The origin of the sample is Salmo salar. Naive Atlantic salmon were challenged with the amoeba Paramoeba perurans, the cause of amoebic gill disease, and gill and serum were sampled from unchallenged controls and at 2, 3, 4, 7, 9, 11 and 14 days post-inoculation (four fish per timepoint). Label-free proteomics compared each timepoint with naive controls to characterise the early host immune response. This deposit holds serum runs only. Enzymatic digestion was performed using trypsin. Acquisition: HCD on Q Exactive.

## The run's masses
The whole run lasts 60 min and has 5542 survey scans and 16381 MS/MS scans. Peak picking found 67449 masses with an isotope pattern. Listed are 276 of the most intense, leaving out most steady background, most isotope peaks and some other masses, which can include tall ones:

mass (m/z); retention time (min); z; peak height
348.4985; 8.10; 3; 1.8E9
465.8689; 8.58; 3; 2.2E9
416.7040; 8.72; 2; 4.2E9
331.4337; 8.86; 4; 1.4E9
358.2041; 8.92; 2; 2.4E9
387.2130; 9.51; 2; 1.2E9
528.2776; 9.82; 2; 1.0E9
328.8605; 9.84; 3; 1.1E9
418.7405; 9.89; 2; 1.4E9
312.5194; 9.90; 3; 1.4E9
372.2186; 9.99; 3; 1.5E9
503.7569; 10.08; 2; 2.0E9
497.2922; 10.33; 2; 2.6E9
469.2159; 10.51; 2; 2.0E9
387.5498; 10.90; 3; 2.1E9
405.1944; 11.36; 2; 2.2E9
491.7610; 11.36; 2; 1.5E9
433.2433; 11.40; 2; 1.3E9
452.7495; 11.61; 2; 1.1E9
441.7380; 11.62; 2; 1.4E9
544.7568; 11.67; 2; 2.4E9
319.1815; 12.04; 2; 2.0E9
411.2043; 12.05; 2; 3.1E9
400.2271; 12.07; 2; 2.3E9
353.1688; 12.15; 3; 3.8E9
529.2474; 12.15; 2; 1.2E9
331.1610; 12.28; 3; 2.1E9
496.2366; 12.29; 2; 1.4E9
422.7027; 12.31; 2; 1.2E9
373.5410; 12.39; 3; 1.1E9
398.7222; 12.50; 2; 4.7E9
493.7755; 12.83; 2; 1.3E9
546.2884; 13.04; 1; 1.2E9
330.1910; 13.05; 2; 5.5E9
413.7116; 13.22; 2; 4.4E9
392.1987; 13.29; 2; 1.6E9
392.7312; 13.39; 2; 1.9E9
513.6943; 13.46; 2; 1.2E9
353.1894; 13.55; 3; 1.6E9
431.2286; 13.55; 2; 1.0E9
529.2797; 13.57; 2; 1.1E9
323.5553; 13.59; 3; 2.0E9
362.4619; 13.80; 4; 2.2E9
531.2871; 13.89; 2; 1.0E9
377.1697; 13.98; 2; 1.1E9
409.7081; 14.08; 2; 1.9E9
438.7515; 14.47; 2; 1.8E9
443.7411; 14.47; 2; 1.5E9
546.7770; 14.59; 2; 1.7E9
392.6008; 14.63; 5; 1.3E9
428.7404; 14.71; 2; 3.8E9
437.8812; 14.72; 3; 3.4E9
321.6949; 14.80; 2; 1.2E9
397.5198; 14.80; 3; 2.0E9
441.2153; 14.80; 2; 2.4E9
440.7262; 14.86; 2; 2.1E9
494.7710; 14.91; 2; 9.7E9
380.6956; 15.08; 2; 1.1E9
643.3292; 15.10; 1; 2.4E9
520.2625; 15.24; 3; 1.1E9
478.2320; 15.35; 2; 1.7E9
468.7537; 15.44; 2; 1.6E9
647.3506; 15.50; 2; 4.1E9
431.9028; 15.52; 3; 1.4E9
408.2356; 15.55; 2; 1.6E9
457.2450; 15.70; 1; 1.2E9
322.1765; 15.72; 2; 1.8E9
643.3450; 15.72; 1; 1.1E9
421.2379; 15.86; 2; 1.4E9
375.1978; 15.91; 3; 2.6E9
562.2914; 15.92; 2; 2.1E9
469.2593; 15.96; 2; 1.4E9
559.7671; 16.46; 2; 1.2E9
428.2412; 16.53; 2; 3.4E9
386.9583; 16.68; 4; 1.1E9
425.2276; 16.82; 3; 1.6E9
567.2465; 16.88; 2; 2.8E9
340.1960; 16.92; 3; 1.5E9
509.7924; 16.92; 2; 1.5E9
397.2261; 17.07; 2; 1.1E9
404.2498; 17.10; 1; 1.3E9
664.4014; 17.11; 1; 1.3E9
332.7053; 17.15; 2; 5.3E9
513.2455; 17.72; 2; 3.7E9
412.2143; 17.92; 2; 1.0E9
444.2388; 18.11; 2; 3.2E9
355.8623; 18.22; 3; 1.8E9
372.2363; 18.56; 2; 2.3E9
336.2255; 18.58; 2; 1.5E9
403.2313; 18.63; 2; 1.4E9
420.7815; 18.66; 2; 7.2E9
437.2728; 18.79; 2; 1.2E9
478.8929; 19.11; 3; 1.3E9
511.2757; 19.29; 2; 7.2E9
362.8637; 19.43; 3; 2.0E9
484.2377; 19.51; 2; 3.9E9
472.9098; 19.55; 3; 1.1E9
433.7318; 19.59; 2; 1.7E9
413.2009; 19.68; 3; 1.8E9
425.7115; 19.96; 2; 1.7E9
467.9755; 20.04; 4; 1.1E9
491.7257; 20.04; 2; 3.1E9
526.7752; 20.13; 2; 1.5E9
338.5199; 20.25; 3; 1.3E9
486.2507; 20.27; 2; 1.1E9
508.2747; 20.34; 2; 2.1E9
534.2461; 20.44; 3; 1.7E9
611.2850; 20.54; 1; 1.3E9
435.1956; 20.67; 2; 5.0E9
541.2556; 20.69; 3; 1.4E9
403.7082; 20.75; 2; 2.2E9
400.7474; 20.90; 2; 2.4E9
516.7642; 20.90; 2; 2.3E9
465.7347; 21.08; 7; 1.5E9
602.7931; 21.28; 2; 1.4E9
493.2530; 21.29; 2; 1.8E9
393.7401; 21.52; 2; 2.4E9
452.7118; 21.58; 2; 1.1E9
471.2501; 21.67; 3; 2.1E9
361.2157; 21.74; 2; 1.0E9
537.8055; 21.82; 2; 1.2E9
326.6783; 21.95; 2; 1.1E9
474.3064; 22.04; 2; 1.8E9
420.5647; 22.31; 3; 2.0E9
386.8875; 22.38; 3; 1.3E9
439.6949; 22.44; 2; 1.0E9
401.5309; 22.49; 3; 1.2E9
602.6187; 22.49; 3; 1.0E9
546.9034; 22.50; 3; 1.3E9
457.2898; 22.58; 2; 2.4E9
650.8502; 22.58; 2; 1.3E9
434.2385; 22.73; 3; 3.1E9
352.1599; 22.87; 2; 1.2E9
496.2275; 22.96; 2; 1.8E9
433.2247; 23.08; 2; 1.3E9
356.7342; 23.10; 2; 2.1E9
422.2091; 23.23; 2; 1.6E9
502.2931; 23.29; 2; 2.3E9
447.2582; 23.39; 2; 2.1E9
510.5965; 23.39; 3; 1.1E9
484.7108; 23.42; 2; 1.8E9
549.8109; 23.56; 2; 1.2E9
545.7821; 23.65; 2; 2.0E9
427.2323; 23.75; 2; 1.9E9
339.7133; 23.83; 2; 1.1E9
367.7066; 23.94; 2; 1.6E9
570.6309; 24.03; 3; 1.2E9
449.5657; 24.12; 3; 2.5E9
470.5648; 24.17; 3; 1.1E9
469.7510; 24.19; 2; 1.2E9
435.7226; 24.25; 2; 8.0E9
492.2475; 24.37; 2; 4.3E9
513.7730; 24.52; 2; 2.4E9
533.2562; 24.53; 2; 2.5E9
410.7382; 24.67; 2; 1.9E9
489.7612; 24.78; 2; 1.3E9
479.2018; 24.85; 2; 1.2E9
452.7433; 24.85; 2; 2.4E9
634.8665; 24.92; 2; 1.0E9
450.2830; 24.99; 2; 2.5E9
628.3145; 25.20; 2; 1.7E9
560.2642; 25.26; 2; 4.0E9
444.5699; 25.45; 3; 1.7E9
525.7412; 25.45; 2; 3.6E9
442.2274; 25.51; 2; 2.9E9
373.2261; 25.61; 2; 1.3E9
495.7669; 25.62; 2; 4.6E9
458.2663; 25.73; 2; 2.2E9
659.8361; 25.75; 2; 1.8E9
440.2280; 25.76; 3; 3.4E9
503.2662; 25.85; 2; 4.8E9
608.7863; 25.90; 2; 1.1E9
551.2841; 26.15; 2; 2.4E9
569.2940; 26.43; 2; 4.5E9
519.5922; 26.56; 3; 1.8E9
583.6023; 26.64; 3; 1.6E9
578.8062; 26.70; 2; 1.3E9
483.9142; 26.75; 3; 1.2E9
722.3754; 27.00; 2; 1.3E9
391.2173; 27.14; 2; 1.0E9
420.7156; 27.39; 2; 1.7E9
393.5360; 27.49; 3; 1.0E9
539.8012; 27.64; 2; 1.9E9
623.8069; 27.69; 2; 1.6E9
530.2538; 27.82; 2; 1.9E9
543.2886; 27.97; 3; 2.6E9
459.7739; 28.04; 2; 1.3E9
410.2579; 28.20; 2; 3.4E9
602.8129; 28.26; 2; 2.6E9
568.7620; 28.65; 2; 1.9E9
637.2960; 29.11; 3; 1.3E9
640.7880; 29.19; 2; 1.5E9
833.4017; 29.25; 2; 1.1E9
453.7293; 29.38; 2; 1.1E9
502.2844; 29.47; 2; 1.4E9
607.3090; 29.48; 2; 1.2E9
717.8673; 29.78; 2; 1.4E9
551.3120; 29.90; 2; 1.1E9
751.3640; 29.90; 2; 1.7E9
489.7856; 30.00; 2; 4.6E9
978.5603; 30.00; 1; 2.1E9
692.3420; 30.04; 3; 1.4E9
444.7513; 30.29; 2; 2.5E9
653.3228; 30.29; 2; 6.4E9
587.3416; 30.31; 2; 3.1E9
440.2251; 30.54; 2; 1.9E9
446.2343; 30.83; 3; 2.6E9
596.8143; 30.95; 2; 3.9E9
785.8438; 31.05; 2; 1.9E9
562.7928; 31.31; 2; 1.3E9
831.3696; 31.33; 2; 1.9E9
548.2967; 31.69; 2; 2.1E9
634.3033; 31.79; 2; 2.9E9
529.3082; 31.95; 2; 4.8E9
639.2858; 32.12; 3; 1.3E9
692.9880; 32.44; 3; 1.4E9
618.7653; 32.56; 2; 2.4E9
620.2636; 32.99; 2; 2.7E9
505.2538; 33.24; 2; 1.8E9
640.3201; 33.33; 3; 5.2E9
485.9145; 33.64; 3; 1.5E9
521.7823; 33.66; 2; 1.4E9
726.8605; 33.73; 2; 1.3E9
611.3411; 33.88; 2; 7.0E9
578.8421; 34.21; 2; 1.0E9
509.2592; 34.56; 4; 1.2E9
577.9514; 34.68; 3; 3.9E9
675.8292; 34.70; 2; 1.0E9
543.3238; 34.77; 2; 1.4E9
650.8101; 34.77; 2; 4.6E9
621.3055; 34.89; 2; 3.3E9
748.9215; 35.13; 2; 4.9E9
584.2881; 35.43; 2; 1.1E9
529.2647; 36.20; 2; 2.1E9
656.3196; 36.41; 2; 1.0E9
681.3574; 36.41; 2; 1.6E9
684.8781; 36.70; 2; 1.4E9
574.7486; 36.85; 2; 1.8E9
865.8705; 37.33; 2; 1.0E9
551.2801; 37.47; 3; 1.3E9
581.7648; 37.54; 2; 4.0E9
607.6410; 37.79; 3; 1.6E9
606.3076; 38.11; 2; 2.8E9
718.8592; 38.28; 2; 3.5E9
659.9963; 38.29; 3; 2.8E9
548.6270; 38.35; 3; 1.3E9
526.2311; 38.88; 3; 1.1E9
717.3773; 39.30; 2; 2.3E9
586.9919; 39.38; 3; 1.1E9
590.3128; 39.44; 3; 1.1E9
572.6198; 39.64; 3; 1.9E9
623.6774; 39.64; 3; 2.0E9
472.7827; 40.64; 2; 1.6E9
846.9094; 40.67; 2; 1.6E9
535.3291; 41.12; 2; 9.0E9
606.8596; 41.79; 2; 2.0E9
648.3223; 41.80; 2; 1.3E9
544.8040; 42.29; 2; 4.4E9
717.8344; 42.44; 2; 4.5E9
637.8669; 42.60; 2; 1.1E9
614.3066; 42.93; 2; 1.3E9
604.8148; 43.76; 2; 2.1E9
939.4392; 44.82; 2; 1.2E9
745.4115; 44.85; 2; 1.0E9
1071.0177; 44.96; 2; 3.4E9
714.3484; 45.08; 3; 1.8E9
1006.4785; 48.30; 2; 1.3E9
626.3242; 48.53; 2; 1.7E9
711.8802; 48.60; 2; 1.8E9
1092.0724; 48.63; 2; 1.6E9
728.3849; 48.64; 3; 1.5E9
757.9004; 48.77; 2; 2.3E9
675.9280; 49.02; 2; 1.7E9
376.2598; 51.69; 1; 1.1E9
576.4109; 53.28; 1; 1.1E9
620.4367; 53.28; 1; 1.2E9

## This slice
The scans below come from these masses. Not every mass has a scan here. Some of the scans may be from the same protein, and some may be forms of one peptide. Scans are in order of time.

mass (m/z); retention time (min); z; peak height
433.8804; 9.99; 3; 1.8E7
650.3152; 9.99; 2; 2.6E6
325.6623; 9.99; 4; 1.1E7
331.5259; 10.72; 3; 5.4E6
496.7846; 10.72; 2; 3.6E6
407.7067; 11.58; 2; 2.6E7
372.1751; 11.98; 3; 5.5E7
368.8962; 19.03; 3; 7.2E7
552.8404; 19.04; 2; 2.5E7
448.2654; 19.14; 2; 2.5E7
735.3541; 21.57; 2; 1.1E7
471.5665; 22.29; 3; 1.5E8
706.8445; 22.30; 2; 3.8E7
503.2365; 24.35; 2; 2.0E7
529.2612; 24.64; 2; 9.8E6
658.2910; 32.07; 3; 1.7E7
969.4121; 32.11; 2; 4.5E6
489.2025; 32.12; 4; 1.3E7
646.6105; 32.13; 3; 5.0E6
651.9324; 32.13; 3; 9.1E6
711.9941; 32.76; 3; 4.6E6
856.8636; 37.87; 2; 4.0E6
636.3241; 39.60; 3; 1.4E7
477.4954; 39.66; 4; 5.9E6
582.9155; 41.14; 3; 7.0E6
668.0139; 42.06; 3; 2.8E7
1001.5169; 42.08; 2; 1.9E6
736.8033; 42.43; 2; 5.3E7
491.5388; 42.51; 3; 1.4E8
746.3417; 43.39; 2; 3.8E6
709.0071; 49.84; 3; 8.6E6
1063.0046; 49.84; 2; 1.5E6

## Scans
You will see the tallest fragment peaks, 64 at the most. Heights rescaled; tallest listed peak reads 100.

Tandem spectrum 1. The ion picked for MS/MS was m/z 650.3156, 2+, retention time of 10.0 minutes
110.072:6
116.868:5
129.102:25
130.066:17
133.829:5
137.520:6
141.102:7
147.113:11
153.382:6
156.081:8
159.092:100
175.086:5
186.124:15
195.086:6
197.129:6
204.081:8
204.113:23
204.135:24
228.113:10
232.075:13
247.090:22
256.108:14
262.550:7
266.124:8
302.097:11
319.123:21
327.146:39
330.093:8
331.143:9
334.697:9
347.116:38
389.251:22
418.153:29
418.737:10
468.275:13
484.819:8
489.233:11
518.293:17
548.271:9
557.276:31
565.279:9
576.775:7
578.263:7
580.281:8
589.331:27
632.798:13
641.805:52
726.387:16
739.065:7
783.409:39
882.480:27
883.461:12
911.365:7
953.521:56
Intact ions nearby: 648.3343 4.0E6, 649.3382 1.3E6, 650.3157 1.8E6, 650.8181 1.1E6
ID: WC[+57.0215]AVGHAEK[+57.0215]GK, 90%
What each peak is: 147.113 = y1 | 204.135 = y2 | 389.251 = y3 | 518.293 = y4 | 589.331 = y5 | 726.387 = y6 | 783.409 = y7 | 882.480 = y8 | 953.521 = y9 | 557.276 = y10++ | 347.116 = b2 | 418.153 = b3 | 129.102 = y1-H2O | 186.124 = y2-H2O | 548.271 = y10-H2O++ | 319.123 = a2 | 641.805 = precursor-NH3++ | 195.086 = internal GH | 204.081 = internal C[+57.0215]A-CO | 232.075 = internal C[+57.0215]A | 266.124 = internal GHA | 331.143 = internal C[+57.0215]AV | 110.072 = immonium H | 159.092 = immonium W

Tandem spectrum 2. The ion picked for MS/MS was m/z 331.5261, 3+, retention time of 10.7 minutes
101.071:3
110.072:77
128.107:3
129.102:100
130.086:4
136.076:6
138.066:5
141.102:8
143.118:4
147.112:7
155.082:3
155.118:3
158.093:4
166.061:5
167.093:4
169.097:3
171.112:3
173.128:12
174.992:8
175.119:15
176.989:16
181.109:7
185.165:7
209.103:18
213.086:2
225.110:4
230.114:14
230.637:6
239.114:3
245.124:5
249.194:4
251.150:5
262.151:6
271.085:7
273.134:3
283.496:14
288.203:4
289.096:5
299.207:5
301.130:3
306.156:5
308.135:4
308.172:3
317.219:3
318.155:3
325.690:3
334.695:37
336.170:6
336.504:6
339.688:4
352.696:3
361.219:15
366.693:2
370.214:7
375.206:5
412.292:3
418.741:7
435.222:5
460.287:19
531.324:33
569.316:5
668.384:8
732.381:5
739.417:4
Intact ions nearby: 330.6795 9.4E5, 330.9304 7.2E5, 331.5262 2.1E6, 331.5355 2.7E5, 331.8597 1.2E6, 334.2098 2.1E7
ID: [+57.0215]-VPAHAVVSR, 85%
What each peak is: 175.119 = y1 | 262.151 = y2 | 361.219 = y3 | 460.287 = y4 | 531.324 = y5 | 668.384 = y6 | 334.695 = y6++ | 739.417 = y7 | 370.214 = y7++ | 418.741 = y8++ | 158.093 = y1-NH3 | 245.124 = y2-NH3 | 325.690 = y6-H2O++ | 129.102 = a1 | 141.102 = internal PA-CO | 143.118 = internal AV-CO | 169.097 = internal PA | 171.112 = internal AV | 181.109 = internal AH-CO | 209.103 = internal AH | 306.156 = internal PAH | 308.172 = internal HAV | 110.072 = immonium H

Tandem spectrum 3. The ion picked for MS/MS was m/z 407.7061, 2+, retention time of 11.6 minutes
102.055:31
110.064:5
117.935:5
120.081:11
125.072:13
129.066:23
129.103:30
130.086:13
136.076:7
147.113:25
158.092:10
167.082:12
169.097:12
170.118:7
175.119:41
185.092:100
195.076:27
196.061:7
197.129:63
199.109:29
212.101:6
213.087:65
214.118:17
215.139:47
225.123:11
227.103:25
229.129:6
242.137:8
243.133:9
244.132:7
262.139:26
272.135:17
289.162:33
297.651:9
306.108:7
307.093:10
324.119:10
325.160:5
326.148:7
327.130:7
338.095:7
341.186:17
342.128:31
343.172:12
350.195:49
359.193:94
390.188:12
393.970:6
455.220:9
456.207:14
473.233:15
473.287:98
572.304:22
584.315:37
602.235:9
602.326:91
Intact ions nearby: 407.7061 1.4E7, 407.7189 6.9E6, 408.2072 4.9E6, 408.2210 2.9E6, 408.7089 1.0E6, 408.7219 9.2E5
ID: DPELANR, 99%
What each peak is: 175.119 = y1 | 289.162 = y2 | 473.287 = y4 | 602.326 = y5 | 350.195 = y6++ | 213.087 = b2 | 342.128 = b3 | 455.220 = b4 | 158.092 = y1-NH3 | 272.135 = y2-NH3 | 343.172 = y3-NH3 | 584.315 = y5-H2O | 341.186 = y6-H2O++ | 195.076 = b2-H2O | 324.119 = b3-H2O | 185.092 = a2 | 199.109 = internal PE-CO | 215.139 = internal EL-CO | 225.123 = internal EL-H2O | 227.103 = internal PE | 243.133 = internal EL | 102.055 = immonium E

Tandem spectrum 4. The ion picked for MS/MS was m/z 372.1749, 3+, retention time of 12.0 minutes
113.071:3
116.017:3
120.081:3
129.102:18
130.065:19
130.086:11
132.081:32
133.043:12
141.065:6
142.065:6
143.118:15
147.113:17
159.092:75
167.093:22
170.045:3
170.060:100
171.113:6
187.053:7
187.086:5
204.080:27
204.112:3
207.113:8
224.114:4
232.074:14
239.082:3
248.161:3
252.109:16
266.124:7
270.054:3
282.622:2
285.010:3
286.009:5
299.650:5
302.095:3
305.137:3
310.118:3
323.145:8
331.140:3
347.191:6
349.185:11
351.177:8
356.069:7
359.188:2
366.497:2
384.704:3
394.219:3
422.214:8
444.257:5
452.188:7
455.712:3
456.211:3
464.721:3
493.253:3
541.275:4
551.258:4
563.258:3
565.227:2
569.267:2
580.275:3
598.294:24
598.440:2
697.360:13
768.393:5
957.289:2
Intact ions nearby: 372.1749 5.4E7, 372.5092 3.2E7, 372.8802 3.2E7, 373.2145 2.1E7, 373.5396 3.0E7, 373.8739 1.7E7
Compared with scan 1, the neutral mass is about 185.11 Da lighter. The peaks in common include that scan's y1. Moved by the same mass, divided by the ion's charge: scan 1's y6 to 541.275 (y4 here), y7 to 598.294 (y5 here), y8 to 697.360 (y6 here), y9 to 768.393 (y7 here), y10++ to 464.721 (y8++ here).
ID: WC[+57.0215]AVGH[+57.0215]AEK, 75%
What each peak is: 147.113 = y1 | 347.191 = y3 | 541.275 = y4 | 598.294 = y5 | 299.650 = y5++ | 697.360 = y6 | 349.185 = y6++ | 768.393 = y7 | 384.704 = y7++ | 464.721 = y8++ | 129.102 = y1-H2O | 130.086 = y1-NH3 | 580.275 = y5-H2O | 455.712 = y8-H2O++ | 456.211 = y8-NH3++ | 366.497 = precursor-NH3+++ | 323.145 = internal GH[+57.0215]A | 331.140 = internal C[+57.0215]AV | 351.177 = internal VGH[+57.0215] | 422.214 = internal AVGH[+57.0215] | 452.188 = internal GH[+57.0215]AE | 133.043 = immonium C(cam) | 159.092 = immonium W

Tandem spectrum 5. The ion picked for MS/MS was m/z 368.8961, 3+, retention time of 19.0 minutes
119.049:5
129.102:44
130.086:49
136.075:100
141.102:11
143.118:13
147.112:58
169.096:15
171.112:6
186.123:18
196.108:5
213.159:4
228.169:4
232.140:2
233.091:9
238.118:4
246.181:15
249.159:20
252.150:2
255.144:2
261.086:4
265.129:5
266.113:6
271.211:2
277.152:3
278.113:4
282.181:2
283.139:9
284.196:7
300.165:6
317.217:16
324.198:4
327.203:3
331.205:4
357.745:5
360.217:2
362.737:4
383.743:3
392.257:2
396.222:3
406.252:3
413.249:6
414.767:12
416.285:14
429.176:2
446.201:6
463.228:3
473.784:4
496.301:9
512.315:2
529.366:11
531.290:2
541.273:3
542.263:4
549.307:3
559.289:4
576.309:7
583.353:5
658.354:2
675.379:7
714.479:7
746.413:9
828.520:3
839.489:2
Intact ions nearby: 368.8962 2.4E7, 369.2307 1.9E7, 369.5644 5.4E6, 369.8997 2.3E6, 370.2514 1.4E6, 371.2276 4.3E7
ID: IYNK[+57.0215]LVAVK, 90%
What each peak is: 147.112 = y1 | 246.181 = y2 | 317.217 = y3 | 416.285 = y4 | 529.366 = y5 | 714.479 = y6 | 357.745 = y6++ | 828.520 = y7 | 414.767 = y7++ | 496.301 = y8++ | 277.152 = b2 | 576.309 = b4 | 129.102 = y1-H2O | 130.086 = y1-NH3 | 228.169 = y2-H2O | 406.252 = y7-NH3++ | 559.289 = b4-NH3 | 249.159 = a2 | 143.118 = internal VA-CO | 171.112 = internal VA | 213.159 = internal LV | 278.113 = internal YN | 284.196 = internal LVA | 300.165 = internal NK[+57.0215] | 413.249 = internal NK[+57.0215]L | 463.228 = internal YNK[+57.0215] | 512.315 = internal NK[+57.0215]LV | 136.075 = immonium Y

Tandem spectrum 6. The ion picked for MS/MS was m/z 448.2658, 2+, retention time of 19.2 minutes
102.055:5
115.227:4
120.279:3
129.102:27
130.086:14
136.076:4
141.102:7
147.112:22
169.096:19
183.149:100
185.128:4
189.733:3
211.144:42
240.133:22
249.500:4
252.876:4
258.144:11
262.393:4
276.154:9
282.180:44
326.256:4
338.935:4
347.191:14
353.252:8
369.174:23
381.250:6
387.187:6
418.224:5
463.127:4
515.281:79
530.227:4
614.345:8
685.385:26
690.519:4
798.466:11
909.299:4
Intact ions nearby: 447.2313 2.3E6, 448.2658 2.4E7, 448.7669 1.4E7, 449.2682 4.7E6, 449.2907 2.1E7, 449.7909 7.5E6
ID: PLAVPAAEK, 99%
What each peak is: 147.112 = y1 | 276.154 = y2 | 347.191 = y3 | 418.224 = y4 | 515.281 = y5 | 258.144 = y5++ | 614.345 = y6 | 685.385 = y7 | 798.466 = y8 | 211.144 = b2 | 282.180 = b3 | 381.250 = b4 | 129.102 = y1-H2O | 130.086 = y1-NH3 | 183.149 = a2 | 353.252 = a4 | 141.102 = internal PA-CO | 169.096 = internal PA | 185.128 = internal LA | 240.133 = internal PAA | 369.174 = internal PAAE | 102.055 = immonium E

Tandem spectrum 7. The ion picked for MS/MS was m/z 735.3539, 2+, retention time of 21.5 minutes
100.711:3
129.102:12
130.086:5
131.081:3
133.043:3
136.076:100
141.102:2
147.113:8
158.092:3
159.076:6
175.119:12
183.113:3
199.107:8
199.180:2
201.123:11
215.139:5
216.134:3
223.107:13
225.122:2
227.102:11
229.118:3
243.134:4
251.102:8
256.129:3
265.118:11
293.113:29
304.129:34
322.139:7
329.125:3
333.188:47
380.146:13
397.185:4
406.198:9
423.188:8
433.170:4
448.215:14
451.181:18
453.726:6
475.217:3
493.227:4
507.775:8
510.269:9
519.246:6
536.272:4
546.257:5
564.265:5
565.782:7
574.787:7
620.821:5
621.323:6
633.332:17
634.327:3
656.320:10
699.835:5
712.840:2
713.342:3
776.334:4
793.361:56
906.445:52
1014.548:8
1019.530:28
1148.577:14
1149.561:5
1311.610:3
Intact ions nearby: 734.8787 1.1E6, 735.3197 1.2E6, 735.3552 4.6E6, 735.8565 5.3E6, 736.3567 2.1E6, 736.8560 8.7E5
ID: ASYELLC[+57.0215]K[+57.0215]DGTR, 75%
What each peak is: 175.119 = y1 | 333.188 = y3 | 448.215 = y4 | 633.332 = y5 | 793.361 = y6 | 397.185 = y6++ | 906.445 = y7 | 453.726 = y7++ | 1019.530 = y8 | 510.269 = y8++ | 1148.577 = y9 | 574.787 = y9++ | 656.320 = y10++ | 699.835 = y11++ | 159.076 = b2 | 322.139 = b3 | 451.181 = b4 | 564.265 = b5 | 158.092 = y1-NH3 | 776.334 = y6-NH3 | 565.782 = y9-H2O++ | 304.129 = b3-H2O | 433.170 = b4-H2O | 546.257 = b5-H2O | 131.081 = a2 | 423.188 = a4 | 536.272 = a5 | 215.139 = internal EL-CO | 223.107 = internal SY-CO | 225.122 = internal EL-H2O | 243.134 = internal EL | 251.102 = internal SY | 265.118 = internal YE-CO | 293.113 = internal YE | 380.146 = internal SYE | 406.198 = internal YEL | 493.227 = internal SYEL | 133.043 = immonium C(cam) | 136.076 = immonium Y

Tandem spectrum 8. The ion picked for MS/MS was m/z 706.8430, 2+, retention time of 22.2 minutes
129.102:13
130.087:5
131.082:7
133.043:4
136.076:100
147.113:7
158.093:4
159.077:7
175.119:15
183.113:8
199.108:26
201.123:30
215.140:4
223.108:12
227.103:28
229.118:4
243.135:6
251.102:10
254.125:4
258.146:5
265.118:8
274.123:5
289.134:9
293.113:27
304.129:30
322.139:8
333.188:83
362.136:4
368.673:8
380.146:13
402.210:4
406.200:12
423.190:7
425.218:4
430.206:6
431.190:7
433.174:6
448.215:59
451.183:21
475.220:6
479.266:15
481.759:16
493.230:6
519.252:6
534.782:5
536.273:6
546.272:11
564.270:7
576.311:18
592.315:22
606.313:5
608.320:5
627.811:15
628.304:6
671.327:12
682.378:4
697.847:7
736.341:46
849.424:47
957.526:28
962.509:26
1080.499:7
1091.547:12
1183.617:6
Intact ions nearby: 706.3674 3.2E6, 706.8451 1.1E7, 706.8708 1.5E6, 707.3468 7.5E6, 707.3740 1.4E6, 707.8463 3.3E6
ID: ASYELLC[+57.0215]KDGTR, 99%
What each peak is: 175.119 = y1 | 333.188 = y3 | 448.215 = y4 | 576.311 = y5 | 736.341 = y6 | 368.673 = y6++ | 849.424 = y7 | 425.218 = y7++ | 962.509 = y8 | 481.759 = y8++ | 1091.547 = y9 | 627.811 = y10++ | 671.327 = y11++ | 159.077 = b2 | 322.139 = b3 | 451.183 = b4 | 564.270 = b5 | 1080.499 = b9 | 158.093 = y1-NH3 | 430.206 = y4-H2O | 431.190 = y4-NH3 | 304.129 = b3-H2O | 433.174 = b4-H2O | 131.082 = a2 | 423.190 = a4 | 536.273 = a5 | 697.847 = precursor-H2O++ | 215.140 = internal EL-CO | 223.108 = internal SY-CO | 243.135 = internal EL | 251.102 = internal SY | 265.118 = internal YE-CO | 274.123 = internal LC[+57.0215] | 289.134 = internal C[+57.0215]K | 293.113 = internal YE | 362.136 = internal SYE-H2O | 380.146 = internal SYE | 406.200 = internal YEL | 493.230 = internal SYEL | 133.043 = immonium C(cam) | 136.076 = immonium Y

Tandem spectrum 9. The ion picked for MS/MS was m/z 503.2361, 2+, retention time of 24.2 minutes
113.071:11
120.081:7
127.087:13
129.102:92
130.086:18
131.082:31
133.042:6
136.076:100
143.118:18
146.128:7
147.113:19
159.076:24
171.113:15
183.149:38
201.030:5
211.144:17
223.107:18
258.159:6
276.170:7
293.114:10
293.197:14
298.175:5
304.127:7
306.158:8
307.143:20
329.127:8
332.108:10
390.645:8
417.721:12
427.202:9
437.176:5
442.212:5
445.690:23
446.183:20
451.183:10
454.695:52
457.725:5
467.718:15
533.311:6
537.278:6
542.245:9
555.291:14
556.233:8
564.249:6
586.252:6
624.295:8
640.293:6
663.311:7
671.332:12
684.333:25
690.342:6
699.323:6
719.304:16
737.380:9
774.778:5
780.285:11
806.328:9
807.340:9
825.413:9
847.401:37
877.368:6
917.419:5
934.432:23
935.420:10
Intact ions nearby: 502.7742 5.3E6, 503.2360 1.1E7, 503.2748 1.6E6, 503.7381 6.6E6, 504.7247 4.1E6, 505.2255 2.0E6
Compared with scan 8, this peptide measures about 407.21 Da lighter. Shared peaks include that scan's b2. Moved by the same mass, divided by the ion's charge: that scan's y9 to 684.333 (y5 here), y11++ to 467.718 (y7++ here).
ID: ASYELLC[+57.0215]K with a sodium ion in place of a proton (+21.982 Da) (unlocalised), 90%
What each peak is: 147.113 = y1 | 307.143 = y2 | 533.311 = y4 | 684.333 = y5 | 847.401 = y6 | 934.432 = y7 | 467.718 = y7++ | 159.076 = b2 | 586.252 = b5 | 699.323 = b6 | 129.102 = y1-H2O | 130.086 = y1-NH3 | 304.127 = b3-H2O | 131.082 = a2 | 671.332 = a6 | 133.042 = immonium C(cam) | 136.076 = immonium Y

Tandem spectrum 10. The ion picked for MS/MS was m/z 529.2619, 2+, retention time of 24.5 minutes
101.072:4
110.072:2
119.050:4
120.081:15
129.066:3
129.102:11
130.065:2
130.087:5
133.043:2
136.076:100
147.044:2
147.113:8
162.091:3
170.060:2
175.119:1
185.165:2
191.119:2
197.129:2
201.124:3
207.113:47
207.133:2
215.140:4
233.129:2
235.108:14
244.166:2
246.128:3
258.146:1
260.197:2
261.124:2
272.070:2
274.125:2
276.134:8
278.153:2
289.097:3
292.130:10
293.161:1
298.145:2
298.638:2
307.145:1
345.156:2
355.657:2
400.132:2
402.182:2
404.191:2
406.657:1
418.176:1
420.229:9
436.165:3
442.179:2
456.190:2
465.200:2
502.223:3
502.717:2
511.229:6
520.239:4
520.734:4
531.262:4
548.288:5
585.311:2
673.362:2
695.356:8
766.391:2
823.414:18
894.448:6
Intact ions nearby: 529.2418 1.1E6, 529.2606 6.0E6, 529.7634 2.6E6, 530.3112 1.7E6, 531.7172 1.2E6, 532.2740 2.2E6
ID: YAGAFQC[+57.0215]LK, 99%
What each peak is: 147.113 = y1 | 260.197 = y2 | 420.229 = y3 | 548.288 = y4 | 695.356 = y5 | 766.391 = y6 | 823.414 = y7 | 894.448 = y8 | 235.108 = b2 | 292.130 = b3 | 129.102 = y1-H2O | 130.087 = y1-NH3 | 531.262 = y4-NH3 | 345.156 = b4-H2O | 207.113 = a2 | 129.066 = internal AG | 246.128 = internal C[+57.0215]L-CO | 274.125 = internal C[+57.0215]L | 276.134 = internal FQ | 289.097 = internal QC[+57.0215] | 402.182 = internal QC[+57.0215]L | 404.191 = internal GAFQ | 436.165 = internal FQC[+57.0215] | 101.072 = immonium Q | 120.081 = immonium F | 133.043 = immonium C(cam) | 136.076 = immonium Y

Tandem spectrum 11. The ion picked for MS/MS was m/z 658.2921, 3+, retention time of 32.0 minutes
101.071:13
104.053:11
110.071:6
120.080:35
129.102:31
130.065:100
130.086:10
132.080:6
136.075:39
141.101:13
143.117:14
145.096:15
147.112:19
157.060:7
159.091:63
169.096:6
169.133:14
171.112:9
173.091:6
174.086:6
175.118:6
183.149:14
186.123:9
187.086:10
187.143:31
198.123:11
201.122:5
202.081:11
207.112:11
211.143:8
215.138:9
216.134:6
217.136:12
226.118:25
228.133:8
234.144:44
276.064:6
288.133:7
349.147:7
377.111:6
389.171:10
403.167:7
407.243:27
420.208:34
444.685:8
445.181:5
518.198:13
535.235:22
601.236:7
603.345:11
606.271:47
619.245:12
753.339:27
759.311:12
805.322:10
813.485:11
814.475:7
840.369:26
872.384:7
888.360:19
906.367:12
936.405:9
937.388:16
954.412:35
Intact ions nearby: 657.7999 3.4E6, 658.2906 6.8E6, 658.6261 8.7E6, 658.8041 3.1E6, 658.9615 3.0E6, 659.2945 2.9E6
ID: GK[+57.0215]C[+57.0215]DTWTINSFADGESK, 35%; or [+57.0215]-GKC[+57.0215]DTWTINSFADGESK, 20%; or GKC[+57.0215]D[+57.0215]TWTINSFADGESK, 15%
The fragments leave the site open.
What each peak is, taking the likeliest candidate: 147.112 = y1 | 234.144 = y2 | 420.208 = y4 | 535.235 = y5 | 606.271 = y6 | 753.339 = y7 | 840.369 = y8 | 954.412 = y9 | 518.198 = b4 | 619.245 = b5 | 805.322 = b6 | 403.167 = b6++ | 906.367 = b7 | 129.102 = y1-H2O | 130.086 = y1-NH3 | 216.134 = y2-H2O | 173.091 = y3-H2O++ | 936.405 = y9-H2O | 937.388 = y9-NH3 | 226.118 = b2-NH3 | 601.236 = b5-H2O | 888.360 = b7-H2O | 444.685 = b7-H2O++ | 445.181 = b7-NH3++ | 174.086 = internal NS-CO | 187.143 = internal TI-CO | 202.081 = internal NS | 215.138 = internal TI | 228.133 = internal IN | 276.064 = internal C[+57.0215]D | 288.133 = internal TW | 349.147 = internal NSF | 377.111 = internal C[+57.0215]DT | 120.080 = immonium F | 159.091 = immonium W

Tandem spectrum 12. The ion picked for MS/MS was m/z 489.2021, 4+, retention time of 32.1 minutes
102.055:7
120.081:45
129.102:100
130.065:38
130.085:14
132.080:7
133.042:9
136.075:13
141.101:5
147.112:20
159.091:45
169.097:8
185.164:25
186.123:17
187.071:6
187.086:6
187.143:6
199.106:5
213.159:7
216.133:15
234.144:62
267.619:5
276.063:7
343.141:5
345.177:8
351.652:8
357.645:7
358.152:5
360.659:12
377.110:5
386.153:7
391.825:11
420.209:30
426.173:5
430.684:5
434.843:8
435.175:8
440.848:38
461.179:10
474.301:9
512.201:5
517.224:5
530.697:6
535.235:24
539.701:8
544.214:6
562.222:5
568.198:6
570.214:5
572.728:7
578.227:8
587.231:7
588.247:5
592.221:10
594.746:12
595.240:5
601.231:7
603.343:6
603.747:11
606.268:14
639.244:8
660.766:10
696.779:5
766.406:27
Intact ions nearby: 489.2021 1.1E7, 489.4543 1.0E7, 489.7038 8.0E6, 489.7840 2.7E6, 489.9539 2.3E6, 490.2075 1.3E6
ID: unidentified

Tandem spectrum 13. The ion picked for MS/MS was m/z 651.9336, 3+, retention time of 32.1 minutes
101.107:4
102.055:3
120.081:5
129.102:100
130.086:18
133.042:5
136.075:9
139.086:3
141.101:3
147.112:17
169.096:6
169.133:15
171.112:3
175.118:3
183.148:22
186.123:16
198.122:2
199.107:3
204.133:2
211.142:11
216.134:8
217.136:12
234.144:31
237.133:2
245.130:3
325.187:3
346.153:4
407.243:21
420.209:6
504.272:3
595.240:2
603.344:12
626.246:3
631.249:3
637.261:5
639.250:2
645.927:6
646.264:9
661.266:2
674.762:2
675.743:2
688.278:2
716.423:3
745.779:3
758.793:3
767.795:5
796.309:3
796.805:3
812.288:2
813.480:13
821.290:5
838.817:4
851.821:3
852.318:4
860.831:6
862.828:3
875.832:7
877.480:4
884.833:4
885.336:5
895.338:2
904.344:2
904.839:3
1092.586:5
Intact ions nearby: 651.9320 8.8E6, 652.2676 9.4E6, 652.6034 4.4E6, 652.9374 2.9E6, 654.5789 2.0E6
ID: GKC[+57.0215]DTWTINSFADGESK + a calcium ion in place of two protons (+37.947 Da) (site open), 40%
What each peak is: 147.112 = y1 | 234.144 = y2 | 420.209 = y4 | 884.833 = y15++ | 186.123 = b2 | 346.153 = b3 | 674.762 = b11++ | 767.795 = b13++ | 796.309 = b14++ | 860.831 = b15++ | 904.344 = b16++ | 129.102 = y1-H2O | 130.086 = y1-NH3 | 216.134 = y2-H2O | 875.832 = y15-H2O++ | 169.096 = b2-NH3 | 758.793 = b13-H2O++ | 851.821 = b15-H2O++ | 852.318 = b15-NH3++ | 895.338 = b16-H2O++ | 645.927 = precursor-H2O+++ | 646.264 = precursor-NH3+++ | 101.107 = immonium K | 102.055 = immonium E | 120.081 = immonium F | 133.042 = immonium C(cam) | 796.805 = b14++ 13C | 885.336 = y15++ 13C | 904.839 = b16++ 13C

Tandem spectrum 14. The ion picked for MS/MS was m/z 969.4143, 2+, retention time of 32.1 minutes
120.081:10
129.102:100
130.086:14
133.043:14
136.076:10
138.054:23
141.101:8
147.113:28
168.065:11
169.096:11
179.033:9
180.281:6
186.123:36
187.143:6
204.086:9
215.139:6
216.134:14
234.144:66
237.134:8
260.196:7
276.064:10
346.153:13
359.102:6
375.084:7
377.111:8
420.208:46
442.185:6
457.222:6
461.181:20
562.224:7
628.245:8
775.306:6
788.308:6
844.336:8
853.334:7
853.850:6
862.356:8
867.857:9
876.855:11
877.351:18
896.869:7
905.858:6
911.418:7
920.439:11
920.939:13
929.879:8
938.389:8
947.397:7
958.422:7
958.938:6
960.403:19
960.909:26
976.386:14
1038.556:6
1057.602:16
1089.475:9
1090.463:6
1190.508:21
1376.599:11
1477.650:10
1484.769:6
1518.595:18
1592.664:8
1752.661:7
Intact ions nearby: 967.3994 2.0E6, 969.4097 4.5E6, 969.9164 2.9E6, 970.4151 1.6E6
ID: GKC[+57.0215]DTWTINSFADGESK + a sodium ion in place of a proton (+21.982 Da) (site open), 90%
What each peak is: 147.113 = y1 | 234.144 = y2 | 420.208 = y4 | 628.245 = y6 | 775.306 = y7 | 862.356 = y8 | 976.386 = y9 | 1089.475 = y10 | 1190.508 = y11 | 1376.599 = y12 | 1477.650 = y13 | 1592.664 = y14 | 876.855 = y15++ | 186.123 = b2 | 346.153 = b3 | 461.181 = b4 | 562.224 = b5 | 1518.595 = b13 | 129.102 = y1-H2O | 130.086 = y1-NH3 | 216.134 = y2-H2O | 844.336 = y8-H2O | 867.857 = y15-H2O++ | 169.096 = b2-NH3 | 960.403 = precursor-H2O++ | 960.909 = precursor-NH3++ | 187.143 = internal TI-CO | 215.139 = internal TI | 276.064 = internal C[+57.0215]D | 359.102 = internal C[+57.0215]DT-H2O | 377.111 = internal C[+57.0215]DT | 120.081 = immonium F | 133.043 = immonium C(cam) | 877.351 = y15++ 13C

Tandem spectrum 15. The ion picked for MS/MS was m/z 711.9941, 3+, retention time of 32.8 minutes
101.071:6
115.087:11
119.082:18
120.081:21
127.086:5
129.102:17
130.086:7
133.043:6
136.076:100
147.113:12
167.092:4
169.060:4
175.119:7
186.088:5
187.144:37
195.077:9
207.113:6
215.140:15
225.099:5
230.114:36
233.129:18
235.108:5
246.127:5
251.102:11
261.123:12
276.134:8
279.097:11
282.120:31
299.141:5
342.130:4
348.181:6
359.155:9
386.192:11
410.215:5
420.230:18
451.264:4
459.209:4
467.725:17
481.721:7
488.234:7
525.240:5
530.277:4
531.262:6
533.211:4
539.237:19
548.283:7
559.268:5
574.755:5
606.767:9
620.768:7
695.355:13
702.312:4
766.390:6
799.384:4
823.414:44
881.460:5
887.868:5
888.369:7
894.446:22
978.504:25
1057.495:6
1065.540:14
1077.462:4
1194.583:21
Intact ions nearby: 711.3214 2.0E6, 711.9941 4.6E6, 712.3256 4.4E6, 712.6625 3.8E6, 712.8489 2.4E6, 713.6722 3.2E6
ID: SH[+57.0215]KEPYYDYAGAFQC[+57.0215]LK, 45%; or SHK[+57.0215]EPYYDYAGAFQC[+57.0215]LK, 15%; or [+57.0215]-SHKEPYYDYAGAFQC[+57.0215]LK, 10%
The fragments leave the site open.
What each peak is, taking the likeliest candidate: 147.113 = y1 | 420.230 = y3 | 548.283 = y4 | 695.355 = y5 | 348.181 = y5++ | 766.390 = y6 | 823.414 = y7 | 894.446 = y8 | 282.120 = b2 | 410.215 = b3 | 799.384 = b6 | 481.721 = b7++ | 1077.462 = b8 | 539.237 = b8++ | 620.768 = b9++ | 129.102 = y1-H2O | 130.086 = y1-NH3 | 530.277 = y4-H2O | 531.262 = y4-NH3 | 261.123 = b4-H2O++ | 207.113 = internal YA-CO | 235.108 = internal YA | 251.102 = internal YD-CO | 276.134 = internal FQ | 279.097 = internal YD | 101.071 = immonium Q | 120.081 = immonium F | 133.043 = immonium C(cam) | 136.076 = immonium Y

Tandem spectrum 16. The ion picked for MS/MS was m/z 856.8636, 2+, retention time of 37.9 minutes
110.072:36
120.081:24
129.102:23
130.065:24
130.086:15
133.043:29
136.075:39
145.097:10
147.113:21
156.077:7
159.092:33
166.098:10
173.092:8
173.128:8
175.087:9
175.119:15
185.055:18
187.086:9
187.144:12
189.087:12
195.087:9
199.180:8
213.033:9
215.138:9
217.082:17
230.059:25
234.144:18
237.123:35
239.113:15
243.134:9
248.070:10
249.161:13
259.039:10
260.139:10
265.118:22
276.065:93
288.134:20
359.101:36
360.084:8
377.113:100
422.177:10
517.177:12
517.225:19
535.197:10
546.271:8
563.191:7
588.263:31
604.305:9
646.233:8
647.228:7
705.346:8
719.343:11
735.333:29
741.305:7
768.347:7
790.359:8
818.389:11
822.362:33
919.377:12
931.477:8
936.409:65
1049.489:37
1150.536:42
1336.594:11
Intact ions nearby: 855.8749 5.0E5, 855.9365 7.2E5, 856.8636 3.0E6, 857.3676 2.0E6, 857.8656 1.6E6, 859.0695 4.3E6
ID: C[+57.0215]DTWTINSFAD[-18.0106]GESK, 70%; or C[+57.0215]DTWTINSFADGE[-18.0106]SK, 15%
The fragments leave the site open.
What each peak is, taking the likeliest candidate: 147.113 = y1 | 234.144 = y2 | 517.225 = y5 | 588.263 = y6 | 735.333 = y7 | 822.362 = y8 | 936.409 = y9 | 1049.489 = y10 | 1150.536 = y11 | 276.065 = b2 | 377.113 = b3 | 563.191 = b4 | 129.102 = y1-H2O | 130.086 = y1-NH3 | 919.377 = y9-NH3 | 359.101 = b3-H2O | 646.233 = b5-H2O | 133.043 = a1 | 248.070 = a2 | 535.197 = a4 | 187.144 = internal TI-CO | 189.087 = internal DT-CO | 215.138 = internal TI | 217.082 = internal DT | 260.139 = internal TW-CO | 288.134 = internal TW | 120.081 = immonium F | 159.092 = immonium W

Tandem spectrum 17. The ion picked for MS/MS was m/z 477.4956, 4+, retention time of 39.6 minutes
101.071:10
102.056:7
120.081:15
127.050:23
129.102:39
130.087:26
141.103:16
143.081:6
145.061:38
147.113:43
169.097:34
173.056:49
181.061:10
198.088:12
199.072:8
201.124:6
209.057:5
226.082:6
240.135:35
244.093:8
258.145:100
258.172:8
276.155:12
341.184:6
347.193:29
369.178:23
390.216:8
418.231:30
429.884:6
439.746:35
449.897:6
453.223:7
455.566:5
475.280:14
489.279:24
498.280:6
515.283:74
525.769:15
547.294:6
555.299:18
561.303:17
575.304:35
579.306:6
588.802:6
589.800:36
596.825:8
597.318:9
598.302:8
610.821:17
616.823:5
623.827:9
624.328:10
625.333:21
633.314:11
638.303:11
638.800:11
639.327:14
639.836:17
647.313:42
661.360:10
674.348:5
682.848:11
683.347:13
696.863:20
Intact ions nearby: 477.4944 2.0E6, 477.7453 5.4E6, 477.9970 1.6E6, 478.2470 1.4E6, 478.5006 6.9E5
ID: DGAGDVAFIKPLAVPAAEK with a potassium ion in place of a proton (+37.956 Da) (unlocalised), 40%
What each peak is: 147.113 = y1 | 276.155 = y2 | 347.193 = y3 | 418.231 = y4 | 515.283 = y5 | 258.145 = y5++ | 555.299 = y16+++ | 173.056 = b2 | 244.093 = b3 | 647.313 = b13++ | 129.102 = y1-H2O | 130.087 = y1-NH3 | 226.082 = b3-H2O | 638.800 = b13-NH3++ | 145.061 = a2 | 141.103 = internal PA-CO | 143.081 = internal AA | 169.097 = internal PA | 240.135 = internal PAA | 369.178 = internal PAAE | 102.056 = immonium E | 120.081 = immonium F

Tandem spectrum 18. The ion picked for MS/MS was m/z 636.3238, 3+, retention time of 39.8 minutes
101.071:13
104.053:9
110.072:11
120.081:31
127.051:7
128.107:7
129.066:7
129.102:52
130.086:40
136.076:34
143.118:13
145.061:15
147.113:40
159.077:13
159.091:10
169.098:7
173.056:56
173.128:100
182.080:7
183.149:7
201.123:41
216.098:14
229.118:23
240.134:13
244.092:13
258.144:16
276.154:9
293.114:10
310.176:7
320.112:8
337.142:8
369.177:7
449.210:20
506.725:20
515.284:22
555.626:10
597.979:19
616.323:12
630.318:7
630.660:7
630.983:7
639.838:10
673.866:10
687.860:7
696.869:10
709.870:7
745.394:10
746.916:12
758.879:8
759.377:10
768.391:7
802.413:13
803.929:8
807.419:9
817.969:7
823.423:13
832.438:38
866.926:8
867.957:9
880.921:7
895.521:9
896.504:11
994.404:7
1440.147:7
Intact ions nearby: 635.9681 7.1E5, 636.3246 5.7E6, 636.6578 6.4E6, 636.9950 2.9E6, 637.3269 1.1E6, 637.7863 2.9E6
ID: DGAGDVAFIKPLAVPAAEK, carrying a calcium ion in place of two protons (+37.947 Da) at an undetermined site, 40%
What each peak is: 147.113 = y1 | 276.154 = y2 | 515.284 = y5 | 258.144 = y5++ | 895.521 = y9 | 803.929 = y15++ | 832.438 = y16++ | 867.957 = y17++ | 597.979 = y18+++ | 173.056 = b2 | 244.092 = b3 | 506.725 = b10++ | 880.921 = b18++ | 129.102 = y1-H2O | 130.086 = y1-NH3 | 145.061 = a2 | 216.098 = a3 | 630.318 = precursor-H2O+++ | 240.134 = internal PAA | 369.177 = internal PAAE | 120.081 = immonium F

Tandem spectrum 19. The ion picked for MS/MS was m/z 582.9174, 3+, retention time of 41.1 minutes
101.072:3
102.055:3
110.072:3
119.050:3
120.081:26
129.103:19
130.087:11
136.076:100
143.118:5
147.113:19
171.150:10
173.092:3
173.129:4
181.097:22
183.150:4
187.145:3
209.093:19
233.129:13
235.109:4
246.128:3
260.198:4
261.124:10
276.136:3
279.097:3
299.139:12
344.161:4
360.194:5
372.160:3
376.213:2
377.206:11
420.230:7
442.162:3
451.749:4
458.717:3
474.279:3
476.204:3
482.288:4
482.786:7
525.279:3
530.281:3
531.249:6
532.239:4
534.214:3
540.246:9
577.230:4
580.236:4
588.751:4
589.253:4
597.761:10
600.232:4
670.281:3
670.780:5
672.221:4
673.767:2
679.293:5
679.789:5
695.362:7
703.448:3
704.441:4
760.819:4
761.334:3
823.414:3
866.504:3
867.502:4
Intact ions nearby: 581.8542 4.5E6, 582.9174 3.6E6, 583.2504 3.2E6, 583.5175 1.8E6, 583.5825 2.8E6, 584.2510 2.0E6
ID: not identified

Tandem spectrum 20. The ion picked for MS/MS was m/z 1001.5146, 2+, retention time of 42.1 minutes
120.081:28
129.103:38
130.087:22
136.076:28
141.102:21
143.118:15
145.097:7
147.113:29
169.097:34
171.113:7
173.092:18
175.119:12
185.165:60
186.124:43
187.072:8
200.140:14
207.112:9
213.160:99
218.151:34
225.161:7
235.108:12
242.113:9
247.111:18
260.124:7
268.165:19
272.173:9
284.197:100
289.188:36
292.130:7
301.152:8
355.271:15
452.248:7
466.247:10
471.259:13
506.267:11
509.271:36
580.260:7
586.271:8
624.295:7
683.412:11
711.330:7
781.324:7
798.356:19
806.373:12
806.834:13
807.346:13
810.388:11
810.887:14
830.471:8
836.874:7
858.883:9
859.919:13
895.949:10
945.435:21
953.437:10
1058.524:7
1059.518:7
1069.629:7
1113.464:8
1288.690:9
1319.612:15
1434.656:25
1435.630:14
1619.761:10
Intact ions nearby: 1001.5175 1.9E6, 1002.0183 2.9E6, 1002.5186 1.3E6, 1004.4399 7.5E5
ID: LVAVK[+57.0215]DFNLFSSDGYAAK, 90%
What each peak is: 147.113 = y1 | 218.151 = y2 | 289.188 = y3 | 452.248 = y4 | 509.271 = y5 | 624.295 = y6 | 711.330 = y7 | 798.356 = y8 | 945.435 = y9 | 1058.524 = y10 | 1319.612 = y12 | 1434.656 = y13 | 1619.761 = y14 | 810.388 = y14++ | 859.919 = y15++ | 213.160 = b2 | 284.197 = b3 | 683.412 = b6 | 830.471 = b7 | 129.103 = y1-H2O | 130.087 = y1-NH3 | 200.140 = y2-H2O | 781.324 = y8-NH3 | 185.165 = a2 | 143.118 = internal VA-CO | 171.113 = internal VA | 207.112 = internal FS-CO | 235.108 = internal FS | 292.130 = internal GYA | 301.152 = internal K[+57.0215]D | 471.259 = internal AVK[+57.0215]D | 120.081 = immonium F | 136.076 = immonium Y | 810.887 = y14++ 13C | 1059.518 = y10 13C

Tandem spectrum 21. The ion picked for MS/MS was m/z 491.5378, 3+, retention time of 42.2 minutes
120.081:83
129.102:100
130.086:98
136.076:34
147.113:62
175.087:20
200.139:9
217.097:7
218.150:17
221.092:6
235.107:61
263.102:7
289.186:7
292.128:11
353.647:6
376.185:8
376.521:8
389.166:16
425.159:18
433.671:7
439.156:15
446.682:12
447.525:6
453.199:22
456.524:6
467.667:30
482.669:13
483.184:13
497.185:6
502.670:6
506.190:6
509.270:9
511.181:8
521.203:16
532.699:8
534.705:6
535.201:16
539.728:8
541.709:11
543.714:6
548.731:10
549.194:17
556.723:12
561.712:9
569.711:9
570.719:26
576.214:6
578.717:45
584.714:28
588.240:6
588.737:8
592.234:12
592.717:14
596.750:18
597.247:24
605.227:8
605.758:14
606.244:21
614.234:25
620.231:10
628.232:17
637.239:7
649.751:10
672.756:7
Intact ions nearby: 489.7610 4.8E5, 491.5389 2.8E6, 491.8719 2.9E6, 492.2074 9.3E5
Against scan 20, the neutral mass is about 529.42 Da lighter. The peaks in common include that scan's y1, y2, y3 and y5.
ID: DFNLFSSDGYAAK, carrying a calcium ion in place of two protons (+37.947 Da) at an undetermined site, 90%
What each peak is: 147.113 = y1 | 218.150 = y2 | 289.186 = y3 | 509.270 = y5 | 548.731 = y10++ | 605.758 = y11++ | 453.199 = y12+++ | 263.102 = b2 | 129.102 = y1-H2O | 130.086 = y1-NH3 | 200.139 = y2-H2O | 483.184 = y9-H2O++ | 539.728 = y10-H2O++ | 596.750 = y11-H2O++ | 597.247 = y11-NH3++ | 235.107 = a2 | 292.128 = internal GYA | 120.081 = immonium F | 136.076 = immonium Y

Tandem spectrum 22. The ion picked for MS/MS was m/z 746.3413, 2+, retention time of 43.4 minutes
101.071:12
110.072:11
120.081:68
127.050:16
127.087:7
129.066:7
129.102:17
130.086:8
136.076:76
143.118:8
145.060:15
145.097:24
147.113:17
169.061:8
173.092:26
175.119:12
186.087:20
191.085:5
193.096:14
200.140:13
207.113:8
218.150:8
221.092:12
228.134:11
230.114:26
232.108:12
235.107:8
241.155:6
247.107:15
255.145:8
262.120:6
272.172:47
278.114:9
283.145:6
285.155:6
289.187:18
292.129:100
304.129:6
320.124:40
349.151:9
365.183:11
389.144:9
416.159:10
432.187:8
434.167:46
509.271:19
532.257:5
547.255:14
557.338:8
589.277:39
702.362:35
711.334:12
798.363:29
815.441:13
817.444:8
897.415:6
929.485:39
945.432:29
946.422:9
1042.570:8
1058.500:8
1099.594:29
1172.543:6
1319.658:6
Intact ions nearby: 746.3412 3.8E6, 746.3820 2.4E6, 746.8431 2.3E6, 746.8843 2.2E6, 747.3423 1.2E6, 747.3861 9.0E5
Against scan 21, this peptide measures about 19.08 Da heavier. Shared peaks include that scan's y1, y2, y3 and y5.
ID: [+57.0215]-DFNLFSSDGYAAK, 60%; or D[+57.0215]FNLFSSDGYAAK, 10%
The fragments leave the site open.
What each peak is, taking the likeliest candidate: 147.113 = y1 | 218.150 = y2 | 289.187 = y3 | 509.271 = y5 | 711.334 = y7 | 798.363 = y8 | 945.432 = y9 | 320.124 = b2 | 434.167 = b3 | 547.255 = b4 | 129.102 = y1-H2O | 130.086 = y1-NH3 | 200.140 = y2-H2O | 416.159 = b3-H2O | 145.060 = a1 | 292.129 = a2 | 193.096 = internal GY-CO | 207.113 = internal FS-CO | 221.092 = internal GY | 228.134 = internal NL | 235.107 = internal FS | 262.120 = internal FN | 120.081 = immonium F | 136.076 = immonium Y

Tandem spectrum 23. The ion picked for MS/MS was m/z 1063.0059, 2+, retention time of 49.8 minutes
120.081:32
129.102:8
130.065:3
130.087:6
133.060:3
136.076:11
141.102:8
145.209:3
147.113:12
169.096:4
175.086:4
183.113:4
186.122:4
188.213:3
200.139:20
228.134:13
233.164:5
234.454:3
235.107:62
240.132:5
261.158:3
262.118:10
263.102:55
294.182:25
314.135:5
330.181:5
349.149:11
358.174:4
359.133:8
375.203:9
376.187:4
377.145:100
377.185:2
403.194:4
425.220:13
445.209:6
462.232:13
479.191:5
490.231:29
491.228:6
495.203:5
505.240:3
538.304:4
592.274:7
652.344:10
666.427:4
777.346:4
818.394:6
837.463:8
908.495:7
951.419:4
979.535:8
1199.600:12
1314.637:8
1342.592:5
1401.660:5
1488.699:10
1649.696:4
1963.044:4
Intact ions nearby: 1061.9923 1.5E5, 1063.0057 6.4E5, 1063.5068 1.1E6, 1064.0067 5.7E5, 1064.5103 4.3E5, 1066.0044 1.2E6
ID: DFNLFSSDGYAAK[+57.0215]NLMFK, 90%
What each peak is: 147.113 = y1 | 294.182 = y2 | 425.220 = y3 | 538.304 = y4 | 652.344 = y5 | 837.463 = y6 | 908.495 = y7 | 979.535 = y8 | 1199.600 = y10 | 1314.637 = y11 | 1401.660 = y12 | 1488.699 = y13 | 818.394 = y14++ | 263.102 = b2 | 377.145 = b3 | 490.231 = b4 | 129.102 = y1-H2O | 130.087 = y1-NH3 | 359.133 = b3-H2O | 235.107 = a2 | 349.149 = a3 | 462.232 = a4 | 200.139 = internal NL-CO | 228.134 = internal NL | 233.164 = internal LF-CO | 261.158 = internal LF | 262.118 = internal FN | 375.203 = internal FNL | 120.081 = immonium F | 136.076 = immonium Y

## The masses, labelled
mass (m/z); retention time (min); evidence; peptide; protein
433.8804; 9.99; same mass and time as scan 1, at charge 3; WC[+57.0215]AVGHAEK[+57.0215]GK; tf1 (or a close relative)
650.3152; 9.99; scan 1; WC[+57.0215]AVGHAEK[+57.0215]GK; tf1 (or a close relative)
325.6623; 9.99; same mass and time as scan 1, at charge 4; WC[+57.0215]AVGHAEK[+57.0215]GK; tf1 (or a close relative)
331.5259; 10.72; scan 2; [+57.0215]-VPAHAVVSR; tf1 (or a close relative)
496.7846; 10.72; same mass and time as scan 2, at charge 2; [+57.0215]-VPAHAVVSR; tf1 (or a close relative)
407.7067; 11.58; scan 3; DPELANR; tf1 (or a close relative)
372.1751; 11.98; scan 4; WC[+57.0215]AVGH[+57.0215]AEK (uncertain); tf1 (or a close relative), if the peptide is right
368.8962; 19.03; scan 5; IYNK[+57.0215]LVAVK; tf1 (or a close relative)
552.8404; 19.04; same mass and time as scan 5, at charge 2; IYNK[+57.0215]LVAVK; tf1 (or a close relative)
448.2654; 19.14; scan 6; PLAVPAAEK; tf1 (or a close relative)
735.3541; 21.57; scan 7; ASYELLC[+57.0215]K[+57.0215]DGTR (uncertain); tf1 (or a close relative), if the peptide is right
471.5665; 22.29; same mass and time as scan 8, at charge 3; ASYELLC[+57.0215]KDGTR; tf1 (or a close relative)
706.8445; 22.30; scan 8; ASYELLC[+57.0215]KDGTR; tf1 (or a close relative)
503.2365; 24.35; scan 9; ASYELLC[+57.0215]K, carrying a sodium ion in place of a proton (+21.982 Da) at an undetermined site; tf1 (or a close relative)
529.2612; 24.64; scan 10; YAGAFQC[+57.0215]LK; tf1 (or a close relative)
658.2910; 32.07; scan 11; GK[+57.0215]C[+57.0215]DTWTINSFADGESK (only a guess); tf1 (or a close relative), if the peptide is right
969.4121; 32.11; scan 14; GKC[+57.0215]DTWTINSFADGESK with a sodium ion in place of a proton (+21.982 Da) (unlocalised); tf1 (or a close relative)
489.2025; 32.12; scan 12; unknown; -
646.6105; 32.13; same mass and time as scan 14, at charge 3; GKC[+57.0215]DTWTINSFADGESK with a sodium ion in place of a proton (+21.982 Da); the site is not settled; tf1 (or a close relative)
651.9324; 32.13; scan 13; GKC[+57.0215]DTWTINSFADGESK and a calcium ion in place of two protons (+37.947 Da), position not fixed by the fragments (only a guess); tf1 (or a close relative), if the peptide is right
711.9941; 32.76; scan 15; SH[+57.0215]KEPYYDYAGAFQC[+57.0215]LK (only a guess); tf1 (or a close relative), if the peptide is right
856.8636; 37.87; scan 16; C[+57.0215]DTWTINSFAD[-18.0106]GESK (site uncertain); tf1 (or a close relative)
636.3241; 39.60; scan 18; DGAGDVAFIKPLAVPAAEK with a calcium ion in place of two protons (+37.947 Da); the site is not settled (only a guess); tf1 (or a close relative), if the peptide is right
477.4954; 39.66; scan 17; DGAGDVAFIKPLAVPAAEK, carrying a potassium ion in place of a proton (+37.956 Da) at an undetermined site (only a guess); tf1 (or a close relative), if the peptide is right
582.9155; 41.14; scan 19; unknown; -
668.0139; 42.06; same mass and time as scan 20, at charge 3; LVAVK[+57.0215]DFNLFSSDGYAAK; tf1 (or a close relative)
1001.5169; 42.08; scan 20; LVAVK[+57.0215]DFNLFSSDGYAAK; tf1 (or a close relative)
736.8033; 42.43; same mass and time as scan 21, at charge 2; DFNLFSSDGYAAK, carrying a calcium ion in place of two protons (+37.947 Da) at an undetermined site; tf1 (or a close relative)
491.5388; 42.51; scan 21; DFNLFSSDGYAAK with a calcium ion in place of two protons (+37.947 Da); the site is not settled; tf1 (or a close relative)
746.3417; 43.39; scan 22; [+57.0215]-DFNLFSSDGYAAK (uncertain); tf1 (or a close relative), if the peptide is right
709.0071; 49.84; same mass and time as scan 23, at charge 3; DFNLFSSDGYAAK[+57.0215]NLMFK; tf1 (or a close relative)
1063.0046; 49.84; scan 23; DFNLFSSDGYAAK[+57.0215]NLMFK; tf1 (or a close relative)

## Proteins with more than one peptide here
- Scans 1, 2, 3, 5, 6, 8, 9, 10, 14, 16, 20, 21 and 23: 13 peptides of Serotransferrin-1 (tf1, P80426). These scans cover residues 201-209, 220-240, 254-262, 264-297 and 342-367 of its 690 residues. Each could also come from a close relative. Scans 4, 7, 11, 13, 15, 17, 18 and 22 may belong here too.